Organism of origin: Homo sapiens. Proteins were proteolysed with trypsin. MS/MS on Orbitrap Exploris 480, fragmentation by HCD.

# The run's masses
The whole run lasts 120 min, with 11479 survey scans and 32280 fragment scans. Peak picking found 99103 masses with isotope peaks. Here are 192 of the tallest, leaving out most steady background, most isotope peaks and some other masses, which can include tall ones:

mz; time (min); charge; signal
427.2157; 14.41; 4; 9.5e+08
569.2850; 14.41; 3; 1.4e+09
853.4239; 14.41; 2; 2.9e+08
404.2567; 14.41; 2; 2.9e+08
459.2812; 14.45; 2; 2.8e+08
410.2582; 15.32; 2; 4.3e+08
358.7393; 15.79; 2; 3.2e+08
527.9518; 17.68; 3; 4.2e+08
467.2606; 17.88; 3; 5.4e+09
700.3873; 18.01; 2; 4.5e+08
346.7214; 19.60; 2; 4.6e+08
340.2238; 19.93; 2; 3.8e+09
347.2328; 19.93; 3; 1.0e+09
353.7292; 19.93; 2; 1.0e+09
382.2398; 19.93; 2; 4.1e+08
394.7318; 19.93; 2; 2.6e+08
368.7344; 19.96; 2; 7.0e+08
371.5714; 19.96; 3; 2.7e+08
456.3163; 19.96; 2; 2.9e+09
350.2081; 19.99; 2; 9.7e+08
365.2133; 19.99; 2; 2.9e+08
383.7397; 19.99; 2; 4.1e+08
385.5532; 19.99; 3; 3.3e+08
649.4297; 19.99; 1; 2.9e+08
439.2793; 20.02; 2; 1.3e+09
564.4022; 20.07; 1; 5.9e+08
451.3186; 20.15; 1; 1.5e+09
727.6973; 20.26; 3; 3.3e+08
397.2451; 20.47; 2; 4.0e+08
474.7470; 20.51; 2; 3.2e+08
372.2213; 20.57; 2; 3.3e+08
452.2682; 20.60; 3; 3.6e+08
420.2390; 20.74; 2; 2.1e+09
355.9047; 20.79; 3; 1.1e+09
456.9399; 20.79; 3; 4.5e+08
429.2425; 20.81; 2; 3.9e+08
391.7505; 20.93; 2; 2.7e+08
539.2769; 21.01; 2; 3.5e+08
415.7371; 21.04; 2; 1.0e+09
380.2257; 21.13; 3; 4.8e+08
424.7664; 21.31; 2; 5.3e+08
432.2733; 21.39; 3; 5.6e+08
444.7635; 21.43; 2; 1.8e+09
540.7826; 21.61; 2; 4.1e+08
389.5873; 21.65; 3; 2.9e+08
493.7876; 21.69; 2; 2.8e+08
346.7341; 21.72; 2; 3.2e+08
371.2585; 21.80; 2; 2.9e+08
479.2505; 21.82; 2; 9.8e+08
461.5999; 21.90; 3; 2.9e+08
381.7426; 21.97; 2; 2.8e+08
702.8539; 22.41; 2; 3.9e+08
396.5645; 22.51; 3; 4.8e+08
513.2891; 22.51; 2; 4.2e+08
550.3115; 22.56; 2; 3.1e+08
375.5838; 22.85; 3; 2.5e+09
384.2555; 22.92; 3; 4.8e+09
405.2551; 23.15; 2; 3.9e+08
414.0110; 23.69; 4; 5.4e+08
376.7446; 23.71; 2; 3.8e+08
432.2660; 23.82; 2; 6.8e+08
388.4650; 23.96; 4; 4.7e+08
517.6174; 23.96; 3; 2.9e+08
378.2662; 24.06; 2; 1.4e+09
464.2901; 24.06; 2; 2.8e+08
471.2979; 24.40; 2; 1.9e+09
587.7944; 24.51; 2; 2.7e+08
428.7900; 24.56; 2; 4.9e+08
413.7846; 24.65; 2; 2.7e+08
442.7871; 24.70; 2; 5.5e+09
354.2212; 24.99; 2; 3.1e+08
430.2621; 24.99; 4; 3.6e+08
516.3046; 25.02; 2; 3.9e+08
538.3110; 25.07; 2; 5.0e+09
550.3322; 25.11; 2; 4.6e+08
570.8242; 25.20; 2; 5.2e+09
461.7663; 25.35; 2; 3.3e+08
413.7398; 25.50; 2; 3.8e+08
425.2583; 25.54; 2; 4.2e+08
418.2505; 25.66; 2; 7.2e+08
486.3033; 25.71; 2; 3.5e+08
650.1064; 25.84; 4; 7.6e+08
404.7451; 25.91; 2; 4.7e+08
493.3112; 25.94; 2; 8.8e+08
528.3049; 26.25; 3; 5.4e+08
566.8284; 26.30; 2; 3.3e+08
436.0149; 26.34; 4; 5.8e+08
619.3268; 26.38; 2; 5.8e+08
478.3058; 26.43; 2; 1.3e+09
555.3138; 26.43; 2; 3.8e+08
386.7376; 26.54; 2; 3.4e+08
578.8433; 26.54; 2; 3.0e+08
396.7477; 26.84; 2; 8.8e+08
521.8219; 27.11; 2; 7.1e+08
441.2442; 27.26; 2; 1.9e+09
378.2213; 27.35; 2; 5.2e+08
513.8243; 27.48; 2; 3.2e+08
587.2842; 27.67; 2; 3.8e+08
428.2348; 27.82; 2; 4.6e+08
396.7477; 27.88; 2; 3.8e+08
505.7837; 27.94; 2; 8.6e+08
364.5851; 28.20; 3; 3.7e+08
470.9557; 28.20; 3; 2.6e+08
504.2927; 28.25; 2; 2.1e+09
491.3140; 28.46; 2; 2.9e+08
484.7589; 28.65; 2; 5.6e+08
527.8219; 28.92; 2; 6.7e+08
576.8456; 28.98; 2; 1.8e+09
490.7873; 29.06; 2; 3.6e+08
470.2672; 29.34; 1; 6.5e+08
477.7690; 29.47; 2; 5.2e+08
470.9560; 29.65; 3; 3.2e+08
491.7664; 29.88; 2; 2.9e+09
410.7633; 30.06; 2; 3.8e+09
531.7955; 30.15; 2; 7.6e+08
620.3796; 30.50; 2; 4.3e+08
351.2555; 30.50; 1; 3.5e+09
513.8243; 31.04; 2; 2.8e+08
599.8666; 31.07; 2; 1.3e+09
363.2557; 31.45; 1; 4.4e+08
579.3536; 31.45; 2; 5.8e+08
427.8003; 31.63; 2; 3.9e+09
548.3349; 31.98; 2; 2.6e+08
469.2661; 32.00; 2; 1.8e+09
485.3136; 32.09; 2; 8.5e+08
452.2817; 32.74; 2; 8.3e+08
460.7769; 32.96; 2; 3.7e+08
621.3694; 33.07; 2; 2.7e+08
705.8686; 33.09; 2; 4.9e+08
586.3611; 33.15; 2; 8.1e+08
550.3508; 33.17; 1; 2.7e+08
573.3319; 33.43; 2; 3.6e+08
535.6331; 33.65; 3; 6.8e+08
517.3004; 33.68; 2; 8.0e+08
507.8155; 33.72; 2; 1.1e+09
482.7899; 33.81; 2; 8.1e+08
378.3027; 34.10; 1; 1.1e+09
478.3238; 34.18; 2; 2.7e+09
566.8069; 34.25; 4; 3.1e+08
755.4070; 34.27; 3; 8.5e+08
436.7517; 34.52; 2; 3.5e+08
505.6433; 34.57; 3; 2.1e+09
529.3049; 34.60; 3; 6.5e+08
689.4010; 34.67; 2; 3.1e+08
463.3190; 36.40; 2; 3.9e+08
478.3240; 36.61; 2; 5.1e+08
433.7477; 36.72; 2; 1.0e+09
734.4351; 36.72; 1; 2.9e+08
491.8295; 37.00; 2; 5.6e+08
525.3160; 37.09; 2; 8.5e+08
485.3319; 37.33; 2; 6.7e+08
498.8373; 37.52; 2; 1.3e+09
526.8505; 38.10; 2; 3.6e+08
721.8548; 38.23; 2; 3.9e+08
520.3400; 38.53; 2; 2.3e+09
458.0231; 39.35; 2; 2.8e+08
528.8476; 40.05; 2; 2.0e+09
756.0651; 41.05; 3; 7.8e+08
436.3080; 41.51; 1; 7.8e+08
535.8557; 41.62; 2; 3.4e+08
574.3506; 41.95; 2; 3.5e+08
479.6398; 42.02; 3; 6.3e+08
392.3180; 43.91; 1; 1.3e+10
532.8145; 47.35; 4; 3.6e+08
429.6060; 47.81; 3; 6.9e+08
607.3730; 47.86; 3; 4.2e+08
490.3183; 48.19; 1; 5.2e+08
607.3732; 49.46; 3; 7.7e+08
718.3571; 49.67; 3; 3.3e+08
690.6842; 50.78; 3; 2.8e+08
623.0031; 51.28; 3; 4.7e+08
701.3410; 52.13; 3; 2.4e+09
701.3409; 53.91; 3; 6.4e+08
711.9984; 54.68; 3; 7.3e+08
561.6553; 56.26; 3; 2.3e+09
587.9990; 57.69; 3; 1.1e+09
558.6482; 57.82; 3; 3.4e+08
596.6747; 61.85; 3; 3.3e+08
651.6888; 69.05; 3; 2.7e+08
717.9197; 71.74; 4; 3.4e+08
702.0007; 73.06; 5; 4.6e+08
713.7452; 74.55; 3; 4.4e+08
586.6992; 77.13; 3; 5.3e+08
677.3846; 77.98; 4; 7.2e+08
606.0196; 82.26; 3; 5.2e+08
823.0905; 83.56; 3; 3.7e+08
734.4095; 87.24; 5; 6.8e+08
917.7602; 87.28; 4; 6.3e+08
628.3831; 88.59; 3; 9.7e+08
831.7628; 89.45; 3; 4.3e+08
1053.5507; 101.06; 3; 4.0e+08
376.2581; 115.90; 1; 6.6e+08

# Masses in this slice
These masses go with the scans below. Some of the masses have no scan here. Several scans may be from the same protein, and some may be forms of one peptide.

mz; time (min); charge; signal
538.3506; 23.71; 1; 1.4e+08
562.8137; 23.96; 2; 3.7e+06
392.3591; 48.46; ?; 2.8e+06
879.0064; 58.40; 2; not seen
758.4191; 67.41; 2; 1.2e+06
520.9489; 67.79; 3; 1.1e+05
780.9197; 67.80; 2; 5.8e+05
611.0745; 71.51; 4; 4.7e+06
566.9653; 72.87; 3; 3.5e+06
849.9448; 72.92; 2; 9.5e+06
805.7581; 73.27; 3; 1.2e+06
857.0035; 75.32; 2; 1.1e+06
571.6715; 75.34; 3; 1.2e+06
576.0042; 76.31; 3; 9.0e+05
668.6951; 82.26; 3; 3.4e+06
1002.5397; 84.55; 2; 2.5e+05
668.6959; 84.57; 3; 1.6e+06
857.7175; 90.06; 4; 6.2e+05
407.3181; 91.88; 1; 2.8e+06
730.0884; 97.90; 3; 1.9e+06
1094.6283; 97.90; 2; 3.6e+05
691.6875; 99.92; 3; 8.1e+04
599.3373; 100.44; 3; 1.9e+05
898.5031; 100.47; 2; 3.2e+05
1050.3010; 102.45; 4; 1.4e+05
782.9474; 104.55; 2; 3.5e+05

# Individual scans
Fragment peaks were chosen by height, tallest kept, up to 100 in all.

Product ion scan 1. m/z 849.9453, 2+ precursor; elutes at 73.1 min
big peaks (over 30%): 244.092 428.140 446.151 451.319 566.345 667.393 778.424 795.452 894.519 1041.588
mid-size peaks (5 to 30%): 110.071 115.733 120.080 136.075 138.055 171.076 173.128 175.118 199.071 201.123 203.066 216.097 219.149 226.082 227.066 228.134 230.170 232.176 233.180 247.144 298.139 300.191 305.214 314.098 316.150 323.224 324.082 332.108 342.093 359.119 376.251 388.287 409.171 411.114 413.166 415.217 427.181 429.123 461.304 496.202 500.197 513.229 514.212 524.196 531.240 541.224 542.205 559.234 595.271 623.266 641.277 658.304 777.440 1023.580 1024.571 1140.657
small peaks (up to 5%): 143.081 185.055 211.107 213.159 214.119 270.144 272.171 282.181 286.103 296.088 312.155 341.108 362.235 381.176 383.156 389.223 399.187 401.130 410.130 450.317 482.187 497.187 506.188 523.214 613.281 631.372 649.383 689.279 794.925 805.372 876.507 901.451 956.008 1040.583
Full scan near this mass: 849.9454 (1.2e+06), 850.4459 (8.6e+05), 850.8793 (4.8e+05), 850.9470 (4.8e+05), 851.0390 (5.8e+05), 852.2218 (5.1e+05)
Sequence: NEDSLVFVQTDK[+304.2071], very high, 99%
Fragment ions: 120.080 is F immonium, 173.128 is internal-SL-CO, 185.055 is internal-DS-H2O, 201.123 is internal-SL, 203.066 is internal-DS, 213.159 is internal-LV, 216.097 is a2, 219.149 is internal-VF-CO, 226.082 is b2-H2O, 227.066 is b2-NH3, 228.134 is internal-VQ, 244.092 is b2, 247.144 is internal-VF, 282.181 is internal-SLV-H2O, 298.139 is internal-DSL-H2O, 300.191 is internal-SLV, 305.214 is cleaved tag, 314.098 is internal-EDS-H2O, 316.150 is internal-DSL, 332.108 is internal-EDS, 341.108 is b3-H2O, 342.093 is b3-NH3, 359.119 is b3, 415.217 is internal-DSLV, 428.140 is b4-H2O, 429.123 is b4-NH3, 446.151 is b4, 451.319 is y1, 531.240 is a5, 541.224 is b5-H2O, 542.205 is b5-NH3, 559.234 is b5, 566.345 is y2, 641.277 is b6-NH3, 649.383 is y3-H2O, 658.304 is b6, 667.393 is y3, 777.440 is y4-H2O, 778.424 is y4-NH3, 795.452 is y4, 805.372 is b7, 876.507 is y5-H2O, 894.519 is y5, 1023.580 is y6-H2O, 1041.588 is y6, 1140.657 is y7

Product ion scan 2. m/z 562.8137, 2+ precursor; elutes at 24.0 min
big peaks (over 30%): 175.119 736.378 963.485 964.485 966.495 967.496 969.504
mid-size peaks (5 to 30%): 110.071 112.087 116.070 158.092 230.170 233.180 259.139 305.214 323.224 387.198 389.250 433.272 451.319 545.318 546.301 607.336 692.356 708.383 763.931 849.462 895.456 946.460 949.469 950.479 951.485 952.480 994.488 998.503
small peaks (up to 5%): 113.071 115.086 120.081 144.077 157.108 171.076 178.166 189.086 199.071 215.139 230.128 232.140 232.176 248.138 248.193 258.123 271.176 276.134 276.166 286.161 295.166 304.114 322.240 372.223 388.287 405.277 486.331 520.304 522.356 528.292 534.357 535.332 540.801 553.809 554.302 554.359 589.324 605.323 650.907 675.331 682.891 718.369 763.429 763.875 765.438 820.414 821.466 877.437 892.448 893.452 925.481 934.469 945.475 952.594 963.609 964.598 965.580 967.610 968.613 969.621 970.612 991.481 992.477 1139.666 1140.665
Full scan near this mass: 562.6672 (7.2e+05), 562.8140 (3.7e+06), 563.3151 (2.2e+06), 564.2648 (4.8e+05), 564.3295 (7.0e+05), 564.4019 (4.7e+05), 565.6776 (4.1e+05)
Sequence: [+304.2071]-QSSEITR, very high, 99%
Fragment ions: 112.087 is R-NH3 immonium, 157.108 is y1-H2O, 158.092 is y1-NH3, 175.119 is y1, 259.139 is y2-NH3, 276.166 is y2, 304.114 is internal-SSE, 305.214 is cleaved tag, 372.223 is y3-NH3, 389.250 is y3, 405.277 is a1, 433.272 is b1, 520.304 is b2, 553.809 is prec-H2O(2+), 554.302 is prec-NH3(2+), 589.324 is b3-H2O, 605.323 is y5, 607.336 is b3, 675.331 is y6-NH3, 692.356 is y6, 708.383 is a4, 718.369 is b4-H2O, 736.378 is b4, 821.466 is a5, 849.462 is b5

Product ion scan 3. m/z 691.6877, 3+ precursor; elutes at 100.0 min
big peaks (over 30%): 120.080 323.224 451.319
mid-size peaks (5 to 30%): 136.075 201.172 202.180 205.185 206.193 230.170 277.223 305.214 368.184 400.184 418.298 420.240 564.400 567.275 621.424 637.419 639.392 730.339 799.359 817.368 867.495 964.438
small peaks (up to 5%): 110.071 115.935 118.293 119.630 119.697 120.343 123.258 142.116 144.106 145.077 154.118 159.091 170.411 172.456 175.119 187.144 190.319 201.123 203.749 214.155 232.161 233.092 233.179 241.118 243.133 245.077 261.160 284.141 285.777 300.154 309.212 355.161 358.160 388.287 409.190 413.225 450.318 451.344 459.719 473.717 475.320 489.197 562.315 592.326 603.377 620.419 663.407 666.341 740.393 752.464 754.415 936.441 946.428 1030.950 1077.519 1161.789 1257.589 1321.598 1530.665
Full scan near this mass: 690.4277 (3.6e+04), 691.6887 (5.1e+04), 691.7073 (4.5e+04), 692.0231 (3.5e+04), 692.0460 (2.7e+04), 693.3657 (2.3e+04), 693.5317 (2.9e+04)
Sequence: [+304.2071]-DM[+15.9949]YSFLEDMGLK[+304.2071], very high, 99%
Fragment ions: 120.080 is F immonium, 136.075 is Y immonium, 305.214 is cleaved tag, 358.160 is internal-LED, 420.240 is b1, 451.319 is y1, 489.197 is internal-LEDM, 564.400 is y2, 567.275 is b2, 621.424 is y3, 666.341 is b3-CH4SO, 730.339 is b3, 752.464 is y4, 799.359 is b4-H2O, 817.368 is b4, 867.495 is y5, 936.441 is a5, 946.428 is b5-H2O, 964.438 is b5, 1077.519 is b6, 1257.589 is b8-CH4SO, 1321.598 is b8

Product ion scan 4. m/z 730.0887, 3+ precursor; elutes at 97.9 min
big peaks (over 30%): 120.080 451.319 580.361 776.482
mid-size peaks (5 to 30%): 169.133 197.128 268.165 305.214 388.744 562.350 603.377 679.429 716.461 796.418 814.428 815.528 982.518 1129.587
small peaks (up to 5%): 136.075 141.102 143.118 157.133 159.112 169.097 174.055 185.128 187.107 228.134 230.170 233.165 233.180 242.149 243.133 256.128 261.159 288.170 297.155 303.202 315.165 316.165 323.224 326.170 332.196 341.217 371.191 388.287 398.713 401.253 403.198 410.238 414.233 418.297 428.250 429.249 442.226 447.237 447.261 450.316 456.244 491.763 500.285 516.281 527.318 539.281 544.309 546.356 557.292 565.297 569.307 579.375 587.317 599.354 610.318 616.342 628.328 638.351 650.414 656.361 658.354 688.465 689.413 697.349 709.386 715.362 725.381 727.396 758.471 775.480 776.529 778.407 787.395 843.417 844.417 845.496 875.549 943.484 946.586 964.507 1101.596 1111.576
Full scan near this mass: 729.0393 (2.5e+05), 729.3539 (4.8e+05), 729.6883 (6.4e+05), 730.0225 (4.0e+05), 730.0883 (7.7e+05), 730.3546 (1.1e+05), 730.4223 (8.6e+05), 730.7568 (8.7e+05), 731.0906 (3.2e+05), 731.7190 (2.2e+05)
Sequence: VSVQLEASPAFLAVPVEK[+304.2071], very high, 99%
Fragment ions: 120.080 is F immonium, 157.133 is internal-LA-CO, 159.112 is a2, 169.097 is b2-H2O, 169.133 is internal-VP-CO, 185.128 is internal-LA, 187.107 is b2, 197.128 is internal-VP, 228.134 is internal-VQ, 233.165 is internal-FL-CO, 242.149 is internal-QL, 243.133 is internal-LE, 256.128 is internal-ASP, 261.159 is internal-FL, 268.165 is b3-H2O, 297.155 is internal-SVQ-H2O, 305.214 is cleaved tag, 315.165 is internal-SVQ, 316.165 is internal-PAF, 326.170 is internal-PVE, 332.196 is internal-AFL, 341.217 is internal-VQL, 371.191 is internal-QLE, 388.744 is y4(2+), 403.198 is internal-SPAF, 414.233 is b4, 428.250 is internal-SVQL, 429.249 is internal-PAFL, 442.226 is internal-QLEA, 451.319 is y1, 500.285 is internal-PAFLA, 527.318 is b5, 562.350 is y2-H2O, 580.361 is y2, 599.354 is internal-PAFLAV, 638.351 is b6-H2O, 656.361 is b6, 679.429 is y3, 709.386 is b7-H2O, 727.396 is b7, 758.471 is y4-H2O, 776.482 is y4, 796.418 is b8-H2O, 814.428 is b8, 875.549 is y5, 946.586 is y6, 964.507 is b10-H2O, 982.518 is b10, 1101.596 is a11, 1111.576 is b11-H2O, 1129.587 is b11

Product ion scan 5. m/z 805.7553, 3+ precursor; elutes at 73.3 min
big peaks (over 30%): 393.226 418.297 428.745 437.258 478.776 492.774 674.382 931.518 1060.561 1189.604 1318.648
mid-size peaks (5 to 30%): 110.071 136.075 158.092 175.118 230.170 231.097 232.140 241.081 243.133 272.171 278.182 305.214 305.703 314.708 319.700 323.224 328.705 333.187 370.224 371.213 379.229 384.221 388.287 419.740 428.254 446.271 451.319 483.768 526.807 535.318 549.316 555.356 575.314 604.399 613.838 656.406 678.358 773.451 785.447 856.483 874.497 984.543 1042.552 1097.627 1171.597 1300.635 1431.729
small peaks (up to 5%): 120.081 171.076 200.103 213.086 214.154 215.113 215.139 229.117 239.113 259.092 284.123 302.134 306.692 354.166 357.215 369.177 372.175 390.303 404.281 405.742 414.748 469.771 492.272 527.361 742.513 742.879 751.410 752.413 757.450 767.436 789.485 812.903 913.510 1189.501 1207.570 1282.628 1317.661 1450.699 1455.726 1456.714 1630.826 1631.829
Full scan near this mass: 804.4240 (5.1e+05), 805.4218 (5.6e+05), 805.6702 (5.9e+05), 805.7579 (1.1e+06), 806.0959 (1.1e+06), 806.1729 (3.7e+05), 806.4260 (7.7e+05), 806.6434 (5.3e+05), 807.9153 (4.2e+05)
Sequence: [+304.2071]-LHTEAQIQ[+0.9840]EEGTVVELTGR, very high, 99%
Fragment ions: 110.071 is H immonium, 158.092 is y1-NH3, 175.118 is y1, 200.103 is internal-AQ, 213.086 is internal-TE-H2O, 215.113 is y2-NH3, 215.139 is internal-LT, 229.117 is internal-VE, 231.097 is internal-TE, 232.140 is y2, 239.113 is internal-HT, 241.081 is internal-Q[+0.9840]E-H2O, 243.133 is internal-IQ[+0.9840], 259.092 is internal-Q[+0.9840]E, 278.182 is b2(2+), 284.123 is internal-TEA-H2O, 302.134 is internal-TEA, 305.214 is cleaved tag, 319.700 is b3-H2O(2+), 328.705 is b3(2+), 333.187 is y3, 354.166 is internal-IQ[+0.9840]E-H2O, 357.215 is internal-GTVV, 372.175 is internal-IQ[+0.9840]E, 384.221 is b4-H2O(2+), 390.303 is a1, 393.226 is b4(2+), 418.297 is b1, 419.740 is b5-H2O(2+), 428.745 is b5(2+), 446.271 is y4, 483.768 is b6-H2O(2+), 492.774 is b6(2+), 527.361 is a2, 549.316 is b7(2+), 555.356 is b2, 575.314 is y5, 613.838 is b8(2+), 656.406 is b3, 674.382 is y6, 678.358 is b9(2+), 742.879 is b10(2+), 757.450 is a4, 767.436 is b4-H2O, 773.451 is y7, 785.447 is b4, 812.903 is b12-H2O(2+), 856.483 is b5, 874.497 is y8, 913.510 is y9-H2O, 931.518 is y9, 984.543 is b6, 1042.552 is y10-H2O, 1060.561 is y10, 1097.627 is b7, 1171.597 is y11-H2O, 1189.604 is y11, 1300.635 is y12-H2O, 1318.648 is y12, 1431.729 is y13, 1630.826 is y15, 1631.829 is y15+i

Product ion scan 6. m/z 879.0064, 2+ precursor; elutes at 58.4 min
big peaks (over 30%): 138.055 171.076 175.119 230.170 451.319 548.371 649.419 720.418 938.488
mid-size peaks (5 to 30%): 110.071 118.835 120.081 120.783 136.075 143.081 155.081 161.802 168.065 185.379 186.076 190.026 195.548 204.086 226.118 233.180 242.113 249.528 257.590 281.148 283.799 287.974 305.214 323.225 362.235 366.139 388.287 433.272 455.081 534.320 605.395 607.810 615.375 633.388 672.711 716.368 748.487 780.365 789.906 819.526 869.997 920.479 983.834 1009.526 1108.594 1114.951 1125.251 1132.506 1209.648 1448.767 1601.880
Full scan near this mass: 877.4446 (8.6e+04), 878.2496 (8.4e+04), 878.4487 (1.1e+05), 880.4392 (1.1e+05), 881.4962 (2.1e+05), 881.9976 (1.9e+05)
Sequence: [+304.2071]-QTVSW[+31.9898]AVTPK[+304.2071], high, 90%
Fragment ions: 305.214 is cleaved tag, 433.272 is b1, 451.319 is y1, 534.320 is b2, 548.371 is y2, 605.395 is a3, 615.375 is b3-H2O, 633.388 is b3, 649.419 is y3, 720.418 is b4, 748.487 is y4, 819.526 is y5, 869.997 is prec-H2O(2+), 920.479 is b5-H2O, 938.488 is b5, 1009.526 is b6, 1108.594 is b7, 1209.648 is b8

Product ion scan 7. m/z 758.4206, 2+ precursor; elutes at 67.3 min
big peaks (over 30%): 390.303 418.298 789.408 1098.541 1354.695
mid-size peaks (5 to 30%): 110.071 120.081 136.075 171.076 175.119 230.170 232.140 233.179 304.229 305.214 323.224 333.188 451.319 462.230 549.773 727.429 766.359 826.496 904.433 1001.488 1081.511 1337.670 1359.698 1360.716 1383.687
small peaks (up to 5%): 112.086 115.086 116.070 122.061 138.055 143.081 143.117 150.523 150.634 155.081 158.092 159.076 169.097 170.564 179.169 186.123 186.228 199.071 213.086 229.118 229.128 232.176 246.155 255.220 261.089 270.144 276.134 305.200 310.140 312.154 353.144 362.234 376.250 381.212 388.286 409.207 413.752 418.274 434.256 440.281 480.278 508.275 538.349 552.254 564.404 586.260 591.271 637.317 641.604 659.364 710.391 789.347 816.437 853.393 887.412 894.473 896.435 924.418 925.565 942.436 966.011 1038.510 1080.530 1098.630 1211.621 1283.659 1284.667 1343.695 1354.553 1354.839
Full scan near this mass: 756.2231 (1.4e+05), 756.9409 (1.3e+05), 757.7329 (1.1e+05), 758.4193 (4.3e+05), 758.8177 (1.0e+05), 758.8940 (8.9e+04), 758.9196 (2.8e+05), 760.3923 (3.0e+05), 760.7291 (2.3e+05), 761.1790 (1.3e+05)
Sequence: [+304.2071]-LPPN[+0.9840]VVEESAR, very high, 99%
Fragment ions: 112.086 is R-NH3 immonium, 158.092 is y1-NH3, 159.076 is internal-SA, 175.119 is y1, 213.086 is internal-PN[+0.9840], 229.118 is internal-VE, 229.128 is y2-NH3, 246.155 is y2, 305.214 is cleaved tag, 310.140 is internal-PPN[+0.9840], 312.154 is internal-PN[+0.9840]V, 333.188 is y3, 390.303 is a1, 409.207 is internal-PPN[+0.9840]V, 418.298 is b1, 462.230 is y4, 508.275 is internal-PPN[+0.9840]VV, 549.773 is y10(2+), 591.271 is y5, 637.317 is internal-PPN[+0.9840]VVE, 727.429 is b4, 789.408 is y7, 826.496 is b5, 887.412 is y8-NH3, 904.433 is y8, 925.565 is b6, 1001.488 is y9, 1080.530 is y10-H2O, 1081.511 is y10-NH3, 1098.541 is y10

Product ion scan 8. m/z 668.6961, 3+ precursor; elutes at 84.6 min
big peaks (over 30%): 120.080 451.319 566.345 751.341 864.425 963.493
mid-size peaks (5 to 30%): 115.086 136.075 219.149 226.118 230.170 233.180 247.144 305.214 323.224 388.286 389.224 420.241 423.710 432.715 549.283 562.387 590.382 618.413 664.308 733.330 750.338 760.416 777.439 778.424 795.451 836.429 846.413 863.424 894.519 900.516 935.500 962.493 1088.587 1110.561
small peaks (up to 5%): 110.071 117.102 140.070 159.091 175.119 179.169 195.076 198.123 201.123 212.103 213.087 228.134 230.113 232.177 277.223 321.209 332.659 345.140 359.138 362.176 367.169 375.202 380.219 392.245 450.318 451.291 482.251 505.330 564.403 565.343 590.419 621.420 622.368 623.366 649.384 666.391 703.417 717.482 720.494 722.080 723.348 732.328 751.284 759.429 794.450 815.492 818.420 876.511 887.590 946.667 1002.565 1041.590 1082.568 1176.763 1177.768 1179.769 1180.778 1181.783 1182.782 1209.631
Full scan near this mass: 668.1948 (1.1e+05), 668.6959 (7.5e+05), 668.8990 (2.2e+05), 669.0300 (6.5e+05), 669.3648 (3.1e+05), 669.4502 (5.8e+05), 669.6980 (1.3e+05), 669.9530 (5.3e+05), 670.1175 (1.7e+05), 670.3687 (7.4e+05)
Against scan 1, the neutral mass is about 305.19 Da heavier. Shared peaks include that scan's y1, y2, y4, y5 and y6. Moved by the same mass: that scan's b2 to 549.283, b3 to 664.308, b4 to 751.341, b5 to 864.425, b6 to 963.493.
Sequence: [+304.2071]-N[+0.9840]EDSLVFVQTDK[+304.2071], very high, 99%
Fragment ions: 120.080 is F immonium, 201.123 is internal-SL, 212.103 is internal-QT-H2O, 219.149 is internal-VF-CO, 228.134 is internal-VQ, 230.113 is internal-QT, 247.144 is internal-VF, 305.214 is cleaved tag, 345.140 is internal-QTD, 375.202 is internal-FVQ, 389.224 is y4-H2O(2+), 392.245 is a1, 420.241 is b1, 451.319 is y1, 549.283 is b2, 566.345 is y2, 649.384 is y3-H2O, 664.308 is b3, 723.348 is a4, 733.330 is b4-H2O, 751.341 is b4, 777.439 is y4-H2O, 778.424 is y4-NH3, 795.451 is y4, 836.429 is a5, 846.413 is b5-H2O, 864.425 is b5, 876.511 is y5-H2O, 894.519 is y5, 935.500 is a6, 963.493 is b6, 1041.590 is y6, 1082.568 is a7, 1110.561 is b7, 1209.631 is b8

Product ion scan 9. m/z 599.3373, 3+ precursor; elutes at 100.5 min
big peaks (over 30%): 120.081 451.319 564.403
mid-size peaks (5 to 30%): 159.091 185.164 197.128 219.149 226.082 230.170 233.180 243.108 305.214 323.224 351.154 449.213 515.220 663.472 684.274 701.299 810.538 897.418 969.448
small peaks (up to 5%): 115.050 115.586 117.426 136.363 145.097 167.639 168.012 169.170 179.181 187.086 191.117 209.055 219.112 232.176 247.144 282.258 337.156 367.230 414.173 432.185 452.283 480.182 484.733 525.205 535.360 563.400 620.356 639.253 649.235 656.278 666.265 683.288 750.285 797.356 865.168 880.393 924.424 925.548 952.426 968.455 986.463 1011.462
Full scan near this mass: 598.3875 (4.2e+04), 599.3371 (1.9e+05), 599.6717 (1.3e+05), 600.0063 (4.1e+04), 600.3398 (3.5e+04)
Sequence: NQGNTWLTAFVLK[+304.2071], very high, 99%
Fragment ions: 120.081 is F immonium, 159.091 is W immonium, 191.117 is internal-AF-CO, 219.112 is internal-AF, 219.149 is internal-FV-CO, 226.082 is b2-NH3, 243.108 is b2, 247.144 is internal-FV, 305.214 is cleaved tag, 414.173 is b4, 451.319 is y1, 515.220 is b5, 564.403 is y2, 663.472 is y3, 683.288 is b6-H2O, 684.274 is b6-NH3, 701.299 is b6, 797.356 is b7-NH3, 810.538 is y4, 897.418 is b8-H2O, 968.455 is b9-H2O, 969.448 is b9-NH3, 986.463 is b9

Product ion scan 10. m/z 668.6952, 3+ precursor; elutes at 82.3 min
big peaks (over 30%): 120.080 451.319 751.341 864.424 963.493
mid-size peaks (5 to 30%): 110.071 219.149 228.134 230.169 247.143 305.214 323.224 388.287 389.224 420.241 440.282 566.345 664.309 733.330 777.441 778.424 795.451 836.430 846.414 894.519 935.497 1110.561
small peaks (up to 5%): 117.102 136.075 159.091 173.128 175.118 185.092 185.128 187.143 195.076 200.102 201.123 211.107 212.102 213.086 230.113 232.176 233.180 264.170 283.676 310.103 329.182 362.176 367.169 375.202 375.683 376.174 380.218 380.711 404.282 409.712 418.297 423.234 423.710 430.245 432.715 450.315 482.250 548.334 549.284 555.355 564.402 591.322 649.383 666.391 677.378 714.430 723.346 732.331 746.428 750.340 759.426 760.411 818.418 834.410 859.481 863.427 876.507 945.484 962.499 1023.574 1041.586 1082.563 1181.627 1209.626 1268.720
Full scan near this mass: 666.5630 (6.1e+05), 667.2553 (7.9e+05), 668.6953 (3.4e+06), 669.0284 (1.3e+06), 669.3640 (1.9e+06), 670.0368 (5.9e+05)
Same precursor as scan 8, but 2 min earlier. The peaks in common include that scan's b6, b7, b8, y1, y2, y4, y5 and y6.
Sequence: [+304.2071]-N[+0.9840]EDSLVFVQTDK[+304.2071], very high, 99%
Fragment ions: 120.080 is F immonium, 173.128 is internal-SL-CO, 201.123 is internal-SL, 212.102 is internal-QT-H2O, 219.149 is internal-VF-CO, 228.134 is internal-VQ, 230.113 is internal-QT, 247.143 is internal-VF, 283.676 is y2(2+), 305.214 is cleaved tag, 329.182 is internal-VQT, 375.202 is internal-FVQ, 389.224 is y4-H2O(2+), 420.241 is b1, 451.319 is y1, 548.334 is y2-H2O, 549.284 is b2, 566.345 is y2, 649.383 is y3-H2O, 664.309 is b3, 723.346 is a4, 733.330 is b4-H2O, 751.341 is b4, 777.441 is y4-H2O, 778.424 is y4-NH3, 795.451 is y4, 836.430 is a5, 846.414 is b5-H2O, 864.424 is b5, 876.507 is y5-H2O, 894.519 is y5, 935.497 is a6, 945.484 is b6-H2O, 963.493 is b6, 1023.574 is y6-H2O, 1041.586 is y6, 1082.563 is a7, 1110.561 is b7, 1181.627 is a8, 1209.626 is b8

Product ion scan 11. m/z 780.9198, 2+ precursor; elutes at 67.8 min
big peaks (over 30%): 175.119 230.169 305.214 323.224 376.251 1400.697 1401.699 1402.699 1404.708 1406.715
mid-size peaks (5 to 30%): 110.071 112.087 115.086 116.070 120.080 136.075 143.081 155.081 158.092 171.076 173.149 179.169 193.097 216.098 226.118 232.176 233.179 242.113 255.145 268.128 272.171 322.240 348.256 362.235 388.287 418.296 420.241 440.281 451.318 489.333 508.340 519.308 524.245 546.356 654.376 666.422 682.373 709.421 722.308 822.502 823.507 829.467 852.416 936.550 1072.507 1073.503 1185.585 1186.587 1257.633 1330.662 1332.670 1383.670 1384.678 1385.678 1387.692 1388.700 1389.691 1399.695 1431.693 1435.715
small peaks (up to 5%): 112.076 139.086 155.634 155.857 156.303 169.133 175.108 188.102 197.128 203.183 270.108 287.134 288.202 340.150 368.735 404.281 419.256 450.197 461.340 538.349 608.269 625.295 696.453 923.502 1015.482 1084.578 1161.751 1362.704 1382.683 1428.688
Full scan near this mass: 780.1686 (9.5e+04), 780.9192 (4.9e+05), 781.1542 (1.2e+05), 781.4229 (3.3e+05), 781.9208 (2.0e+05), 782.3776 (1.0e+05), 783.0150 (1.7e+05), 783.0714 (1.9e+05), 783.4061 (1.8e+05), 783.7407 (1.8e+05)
Sequence: [+304.2071]-AIGYLNTGYQ[+0.9840]R, very high, 99%
Fragment ions: 112.087 is R-NH3 immonium, 136.075 is Y immonium, 158.092 is y1-NH3, 175.119 is y1, 287.134 is y2-NH3, 305.214 is cleaved tag, 348.256 is a1, 376.251 is b1, 450.197 is y3-NH3, 461.340 is a2, 489.333 is b2, 524.245 is y4, 546.356 is b3, 608.269 is y5-NH3, 625.295 is y5, 709.421 is b4, 722.308 is y6-NH3, 822.502 is b5, 852.416 is y7, 936.550 is b6, 1015.482 is y8, 1072.507 is y9, 1185.585 is y10

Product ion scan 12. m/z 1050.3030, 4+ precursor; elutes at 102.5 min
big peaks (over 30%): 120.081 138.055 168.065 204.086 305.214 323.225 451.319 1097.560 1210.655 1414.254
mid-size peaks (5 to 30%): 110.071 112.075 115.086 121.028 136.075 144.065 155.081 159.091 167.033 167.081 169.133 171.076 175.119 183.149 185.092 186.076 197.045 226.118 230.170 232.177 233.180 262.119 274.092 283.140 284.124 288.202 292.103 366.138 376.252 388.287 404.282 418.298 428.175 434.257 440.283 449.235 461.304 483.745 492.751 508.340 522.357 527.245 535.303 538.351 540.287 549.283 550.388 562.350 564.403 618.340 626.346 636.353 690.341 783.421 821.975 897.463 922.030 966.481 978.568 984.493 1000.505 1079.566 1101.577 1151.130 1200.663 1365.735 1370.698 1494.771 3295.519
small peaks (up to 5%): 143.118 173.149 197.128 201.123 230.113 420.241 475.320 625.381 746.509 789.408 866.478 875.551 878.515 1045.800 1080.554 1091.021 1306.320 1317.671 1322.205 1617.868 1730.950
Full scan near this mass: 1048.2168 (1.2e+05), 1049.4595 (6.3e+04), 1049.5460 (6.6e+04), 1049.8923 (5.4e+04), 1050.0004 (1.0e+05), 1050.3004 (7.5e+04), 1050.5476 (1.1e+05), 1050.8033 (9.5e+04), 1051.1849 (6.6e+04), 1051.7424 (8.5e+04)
Sequence: [+304.2071]-ETTFNSLLC[+57.0215]PSGGEVSEELSLK[+304.2071]LPPNVVEESAR at M+1, very high, 99%
Fragment ions: 120.081 is F immonium, 175.119 is y1, 305.214 is cleaved tag, 428.175 is internal-PSGGE, 434.257 is b1, 527.245 is internal-PSGGEV, 535.303 is b2, 549.283 is y10(2+), 618.340 is b3-H2O, 636.353 is b3, 690.341 is y6, 746.509 is internal-LSLK[+304.2071], 783.421 is b4, 789.408 is y7, 821.975 is y12(2+), 878.515 is y13(2+), 897.463 is b5, 922.030 is y14(2+), 966.481 is b6-H2O, 978.568 is y15(2+), 984.493 is b6, 1000.505 is y9, 1045.800 is prec-NH3(4+), 1079.566 is b7-H2O, 1080.554 is b7-NH3, 1151.130 is y18(2+), 1200.663 is y19(2+), 1210.655 is b8, 1322.205 is y22(2+), 1365.735 is y23(2+), 1370.698 is b9, 1414.254 is y24(2+)

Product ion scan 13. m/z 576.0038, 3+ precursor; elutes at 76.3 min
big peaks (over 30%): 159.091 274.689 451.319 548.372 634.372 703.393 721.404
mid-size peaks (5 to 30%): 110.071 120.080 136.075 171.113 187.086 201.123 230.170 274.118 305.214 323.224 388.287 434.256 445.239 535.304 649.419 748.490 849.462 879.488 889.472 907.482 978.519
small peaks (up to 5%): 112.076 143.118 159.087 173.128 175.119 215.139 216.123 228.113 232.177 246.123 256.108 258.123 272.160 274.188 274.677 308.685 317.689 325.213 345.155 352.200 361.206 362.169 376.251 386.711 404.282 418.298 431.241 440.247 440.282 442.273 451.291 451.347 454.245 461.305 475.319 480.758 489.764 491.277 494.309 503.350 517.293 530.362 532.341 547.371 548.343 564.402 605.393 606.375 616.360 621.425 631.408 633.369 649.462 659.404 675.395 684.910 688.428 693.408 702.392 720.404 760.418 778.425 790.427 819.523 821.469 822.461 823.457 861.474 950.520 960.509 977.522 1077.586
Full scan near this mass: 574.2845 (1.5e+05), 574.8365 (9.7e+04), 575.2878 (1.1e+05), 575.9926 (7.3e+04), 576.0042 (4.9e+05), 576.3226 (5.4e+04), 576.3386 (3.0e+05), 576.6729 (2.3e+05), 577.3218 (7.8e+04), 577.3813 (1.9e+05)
Against scan 6, this peptide measures about 31.01 Da lighter. Recurring here: scan 6's y1, y2, y3, y4 and y5. Moved by the same mass: that scan's b5 to 907.482, b6 to 978.519, b7 to 1077.586.
Sequence: [+304.2071]-Q[+0.9840]TVSWAVTPK[+304.2071], very high, 99%
Fragment ions: 143.118 is internal-AV-CO, 159.091 is W immonium, 171.113 is internal-AV, 173.128 is internal-TV-CO, 201.123 is internal-TV, 246.123 is internal-SW-CO, 256.108 is internal-SW-H2O, 258.123 is internal-WA, 272.160 is internal-AVT, 274.118 is internal-SW, 274.689 is y2(2+), 305.214 is cleaved tag, 325.213 is y3(2+), 345.155 is internal-SWA, 434.256 is b1, 451.319 is y1, 517.293 is b2-H2O, 530.362 is y2-H2O, 535.304 is b2, 548.372 is y2, 606.375 is a3, 616.360 is b3-H2O, 631.408 is y3-H2O, 634.372 is b3, 649.419 is y3, 693.408 is a4, 703.393 is b4-H2O, 721.404 is b4, 748.490 is y4, 819.523 is y5, 879.488 is a5, 889.472 is b5-H2O, 907.482 is b5, 950.520 is a6, 960.509 is b6-H2O, 978.519 is b6, 1077.586 is b7

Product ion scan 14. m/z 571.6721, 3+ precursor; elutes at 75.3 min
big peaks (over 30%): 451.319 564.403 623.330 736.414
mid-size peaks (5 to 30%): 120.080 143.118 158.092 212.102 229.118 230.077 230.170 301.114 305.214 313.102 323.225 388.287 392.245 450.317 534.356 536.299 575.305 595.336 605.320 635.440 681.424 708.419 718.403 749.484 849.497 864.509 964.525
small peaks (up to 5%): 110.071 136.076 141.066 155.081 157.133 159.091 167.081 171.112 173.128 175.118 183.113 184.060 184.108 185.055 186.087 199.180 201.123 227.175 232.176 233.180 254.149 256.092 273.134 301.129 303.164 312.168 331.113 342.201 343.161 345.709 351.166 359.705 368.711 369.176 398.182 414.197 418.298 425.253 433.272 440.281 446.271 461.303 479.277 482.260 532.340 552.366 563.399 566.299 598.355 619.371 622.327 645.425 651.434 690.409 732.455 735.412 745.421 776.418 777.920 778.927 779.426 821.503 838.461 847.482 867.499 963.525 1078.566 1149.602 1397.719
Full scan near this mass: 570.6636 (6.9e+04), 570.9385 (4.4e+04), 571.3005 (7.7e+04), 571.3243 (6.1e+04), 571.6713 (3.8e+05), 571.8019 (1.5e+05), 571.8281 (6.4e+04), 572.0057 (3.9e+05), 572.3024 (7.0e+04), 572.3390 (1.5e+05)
Sequence: [+304.2071]-SSGSLLN[+0.9840]NAIK[+304.2071], very high, 99%
Fragment ions: 158.092 is internal-NA-CO, 173.128 is internal-SL-CO, 183.113 is internal-SL-H2O, 186.087 is internal-NA, 199.180 is internal-LL-CO, 201.123 is internal-SL, 227.175 is internal-LL, 229.118 is internal-LN[+0.9840], 230.077 is internal-N[+0.9840]N, 301.114 is internal-N[+0.9840]NA, 305.214 is cleaved tag, 342.201 is internal-LLN[+0.9840], 343.161 is internal-LN[+0.9840]N, 392.245 is b1, 414.197 is internal-LN[+0.9840]NA, 451.319 is y1, 479.277 is b2, 536.299 is b3, 564.403 is y2, 595.336 is a4, 605.320 is b4-H2O, 623.330 is b4, 635.440 is y3, 708.419 is a5, 718.403 is b5-H2O, 732.455 is y4-NH3, 736.414 is b5, 749.484 is y4, 821.503 is a6, 847.482 is y5-NH3, 849.497 is b6, 864.509 is y5, 964.525 is b7, 1078.566 is b8, 1149.602 is b9

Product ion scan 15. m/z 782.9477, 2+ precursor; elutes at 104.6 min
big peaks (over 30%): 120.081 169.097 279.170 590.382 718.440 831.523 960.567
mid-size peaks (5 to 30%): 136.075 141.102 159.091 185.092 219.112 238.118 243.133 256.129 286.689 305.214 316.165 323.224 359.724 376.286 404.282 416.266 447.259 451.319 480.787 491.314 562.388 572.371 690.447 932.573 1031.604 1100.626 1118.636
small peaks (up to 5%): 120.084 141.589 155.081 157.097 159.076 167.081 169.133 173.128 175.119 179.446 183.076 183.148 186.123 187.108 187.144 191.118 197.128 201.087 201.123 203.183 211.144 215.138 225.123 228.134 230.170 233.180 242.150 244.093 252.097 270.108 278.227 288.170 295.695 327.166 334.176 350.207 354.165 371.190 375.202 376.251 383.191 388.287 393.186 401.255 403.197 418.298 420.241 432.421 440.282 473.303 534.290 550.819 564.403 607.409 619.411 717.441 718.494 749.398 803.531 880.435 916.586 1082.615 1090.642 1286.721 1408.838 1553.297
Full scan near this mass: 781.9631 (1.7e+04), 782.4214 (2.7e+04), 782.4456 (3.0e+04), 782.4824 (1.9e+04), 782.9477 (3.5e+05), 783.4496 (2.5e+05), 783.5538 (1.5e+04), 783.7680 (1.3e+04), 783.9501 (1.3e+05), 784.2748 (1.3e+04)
Sequence: [+304.2071]-VSVQLEASPAFL, very high, 99%
Fragment ions: 120.081 is F immonium, 141.102 is internal-PA-CO, 157.097 is internal-SP-CO, 159.076 is internal-AS, 167.081 is internal-SP-H2O, 169.097 is internal-PA, 183.076 is internal-EA-H2O, 185.092 is internal-SP, 187.108 is internal-SV, 191.118 is internal-AF-CO, 201.087 is internal-EA, 215.138 is internal-LE-CO, 219.112 is internal-AF, 225.123 is internal-LE-H2O, 228.134 is internal-VQ, 238.118 is internal-ASP-H2O, 242.150 is internal-QL, 243.133 is internal-LE, 256.129 is internal-ASP, 279.170 is y2, 305.214 is cleaved tag, 316.165 is internal-PAF, 327.166 is internal-ASPA, 350.207 is y3, 371.190 is internal-QLE, 376.286 is a1, 403.197 is internal-SPAF, 404.282 is b1, 447.259 is y4, 473.303 is b2-H2O, 491.314 is b2, 534.290 is y5, 562.388 is a3, 572.371 is b3-H2O, 590.382 is b3, 690.447 is a4, 718.440 is b4, 803.531 is a5, 831.523 is b5, 932.573 is a6, 960.567 is b6, 1031.604 is b7, 1090.642 is a8, 1100.626 is b8-H2O, 1118.636 is b8, 1286.721 is b10

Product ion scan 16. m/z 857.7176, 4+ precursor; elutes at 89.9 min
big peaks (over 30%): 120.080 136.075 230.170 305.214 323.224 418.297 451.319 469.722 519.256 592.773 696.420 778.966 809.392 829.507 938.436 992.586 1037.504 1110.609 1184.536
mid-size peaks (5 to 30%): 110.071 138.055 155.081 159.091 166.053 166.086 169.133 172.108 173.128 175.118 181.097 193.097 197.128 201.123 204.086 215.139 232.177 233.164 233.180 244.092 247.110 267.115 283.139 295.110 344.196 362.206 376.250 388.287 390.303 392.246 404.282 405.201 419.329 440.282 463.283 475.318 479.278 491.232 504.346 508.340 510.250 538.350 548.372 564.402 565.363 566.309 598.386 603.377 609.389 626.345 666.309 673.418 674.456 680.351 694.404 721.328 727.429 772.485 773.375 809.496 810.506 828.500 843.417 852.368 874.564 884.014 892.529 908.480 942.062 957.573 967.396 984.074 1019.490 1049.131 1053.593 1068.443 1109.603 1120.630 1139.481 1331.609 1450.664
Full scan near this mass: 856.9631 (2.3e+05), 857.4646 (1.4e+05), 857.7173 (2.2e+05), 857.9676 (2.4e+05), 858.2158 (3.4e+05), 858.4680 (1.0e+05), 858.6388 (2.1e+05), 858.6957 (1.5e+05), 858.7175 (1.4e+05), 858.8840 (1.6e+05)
Sequence: unknown

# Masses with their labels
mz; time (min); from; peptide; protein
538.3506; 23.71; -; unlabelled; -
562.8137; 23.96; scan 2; [+304.2071]-QSSEITR; A2M
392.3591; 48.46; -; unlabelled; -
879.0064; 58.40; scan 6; [+304.2071]-QTVSW[+31.9898]AVTPK[+304.2071]; A2M
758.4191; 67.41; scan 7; [+304.2071]-LPPN[+0.9840]VVEESAR; A2M
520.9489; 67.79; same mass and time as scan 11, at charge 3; [+304.2071]-AIGYLNTGYQ[+0.9840]R; A2M
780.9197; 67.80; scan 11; [+304.2071]-AIGYLNTGYQ[+0.9840]R; A2M
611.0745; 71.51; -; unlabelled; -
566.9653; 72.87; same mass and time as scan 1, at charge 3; NEDSLVFVQTDK[+304.2071]; A2M
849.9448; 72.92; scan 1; NEDSLVFVQTDK[+304.2071]; A2M
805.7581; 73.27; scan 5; [+304.2071]-LHTEAQIQ[+0.9840]EEGTVVELTGR; A2M
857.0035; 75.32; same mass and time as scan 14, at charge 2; [+304.2071]-SSGSLLN[+0.9840]NAIK[+304.2071]; A2M (or a close relative)
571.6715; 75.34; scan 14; [+304.2071]-SSGSLLN[+0.9840]NAIK[+304.2071]; A2M (or a close relative)
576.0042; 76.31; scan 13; [+304.2071]-Q[+0.9840]TVSWAVTPK[+304.2071]; A2M
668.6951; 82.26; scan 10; [+304.2071]-N[+0.9840]EDSLVFVQTDK[+304.2071]; A2M
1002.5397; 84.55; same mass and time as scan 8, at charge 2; [+304.2071]-N[+0.9840]EDSLVFVQTDK[+304.2071]; A2M
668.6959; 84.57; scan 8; [+304.2071]-N[+0.9840]EDSLVFVQTDK[+304.2071]; A2M
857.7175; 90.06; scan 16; unlabelled; -
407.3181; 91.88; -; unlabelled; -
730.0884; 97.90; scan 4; VSVQLEASPAFLAVPVEK[+304.2071]; A2M
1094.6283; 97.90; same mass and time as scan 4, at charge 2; VSVQLEASPAFLAVPVEK[+304.2071]; A2M
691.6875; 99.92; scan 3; [+304.2071]-DM[+15.9949]YSFLEDMGLK[+304.2071]; A2M
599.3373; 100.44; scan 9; NQGNTWLTAFVLK[+304.2071]; A2M (or a close relative)
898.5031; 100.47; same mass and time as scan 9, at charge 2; NQGNTWLTAFVLK[+304.2071]; A2M (or a close relative)
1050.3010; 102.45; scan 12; [+304.2071]-ETTFNSLLC[+57.0215]PSGGEVSEELSLK[+304.2071]LPPNVVEESAR at M+1; A2M
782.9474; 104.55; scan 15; [+304.2071]-VSVQLEASPAFL; A2M

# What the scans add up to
- Scans 1, 2, 3, 4, 5, 6, 7, 8, 9, 10, 11, 12, 13, 14 and 15: 12 peptides of Alpha-2-macroglobulin (A2M, P01023). These scans cover residues 124-135, 320-345, 665-676, 824-841, 854-863, 913-945, 1004-1014, 1035-1047 and 1082-1092 of its 1474 residues. 2 of the peptides could also come from a close relative.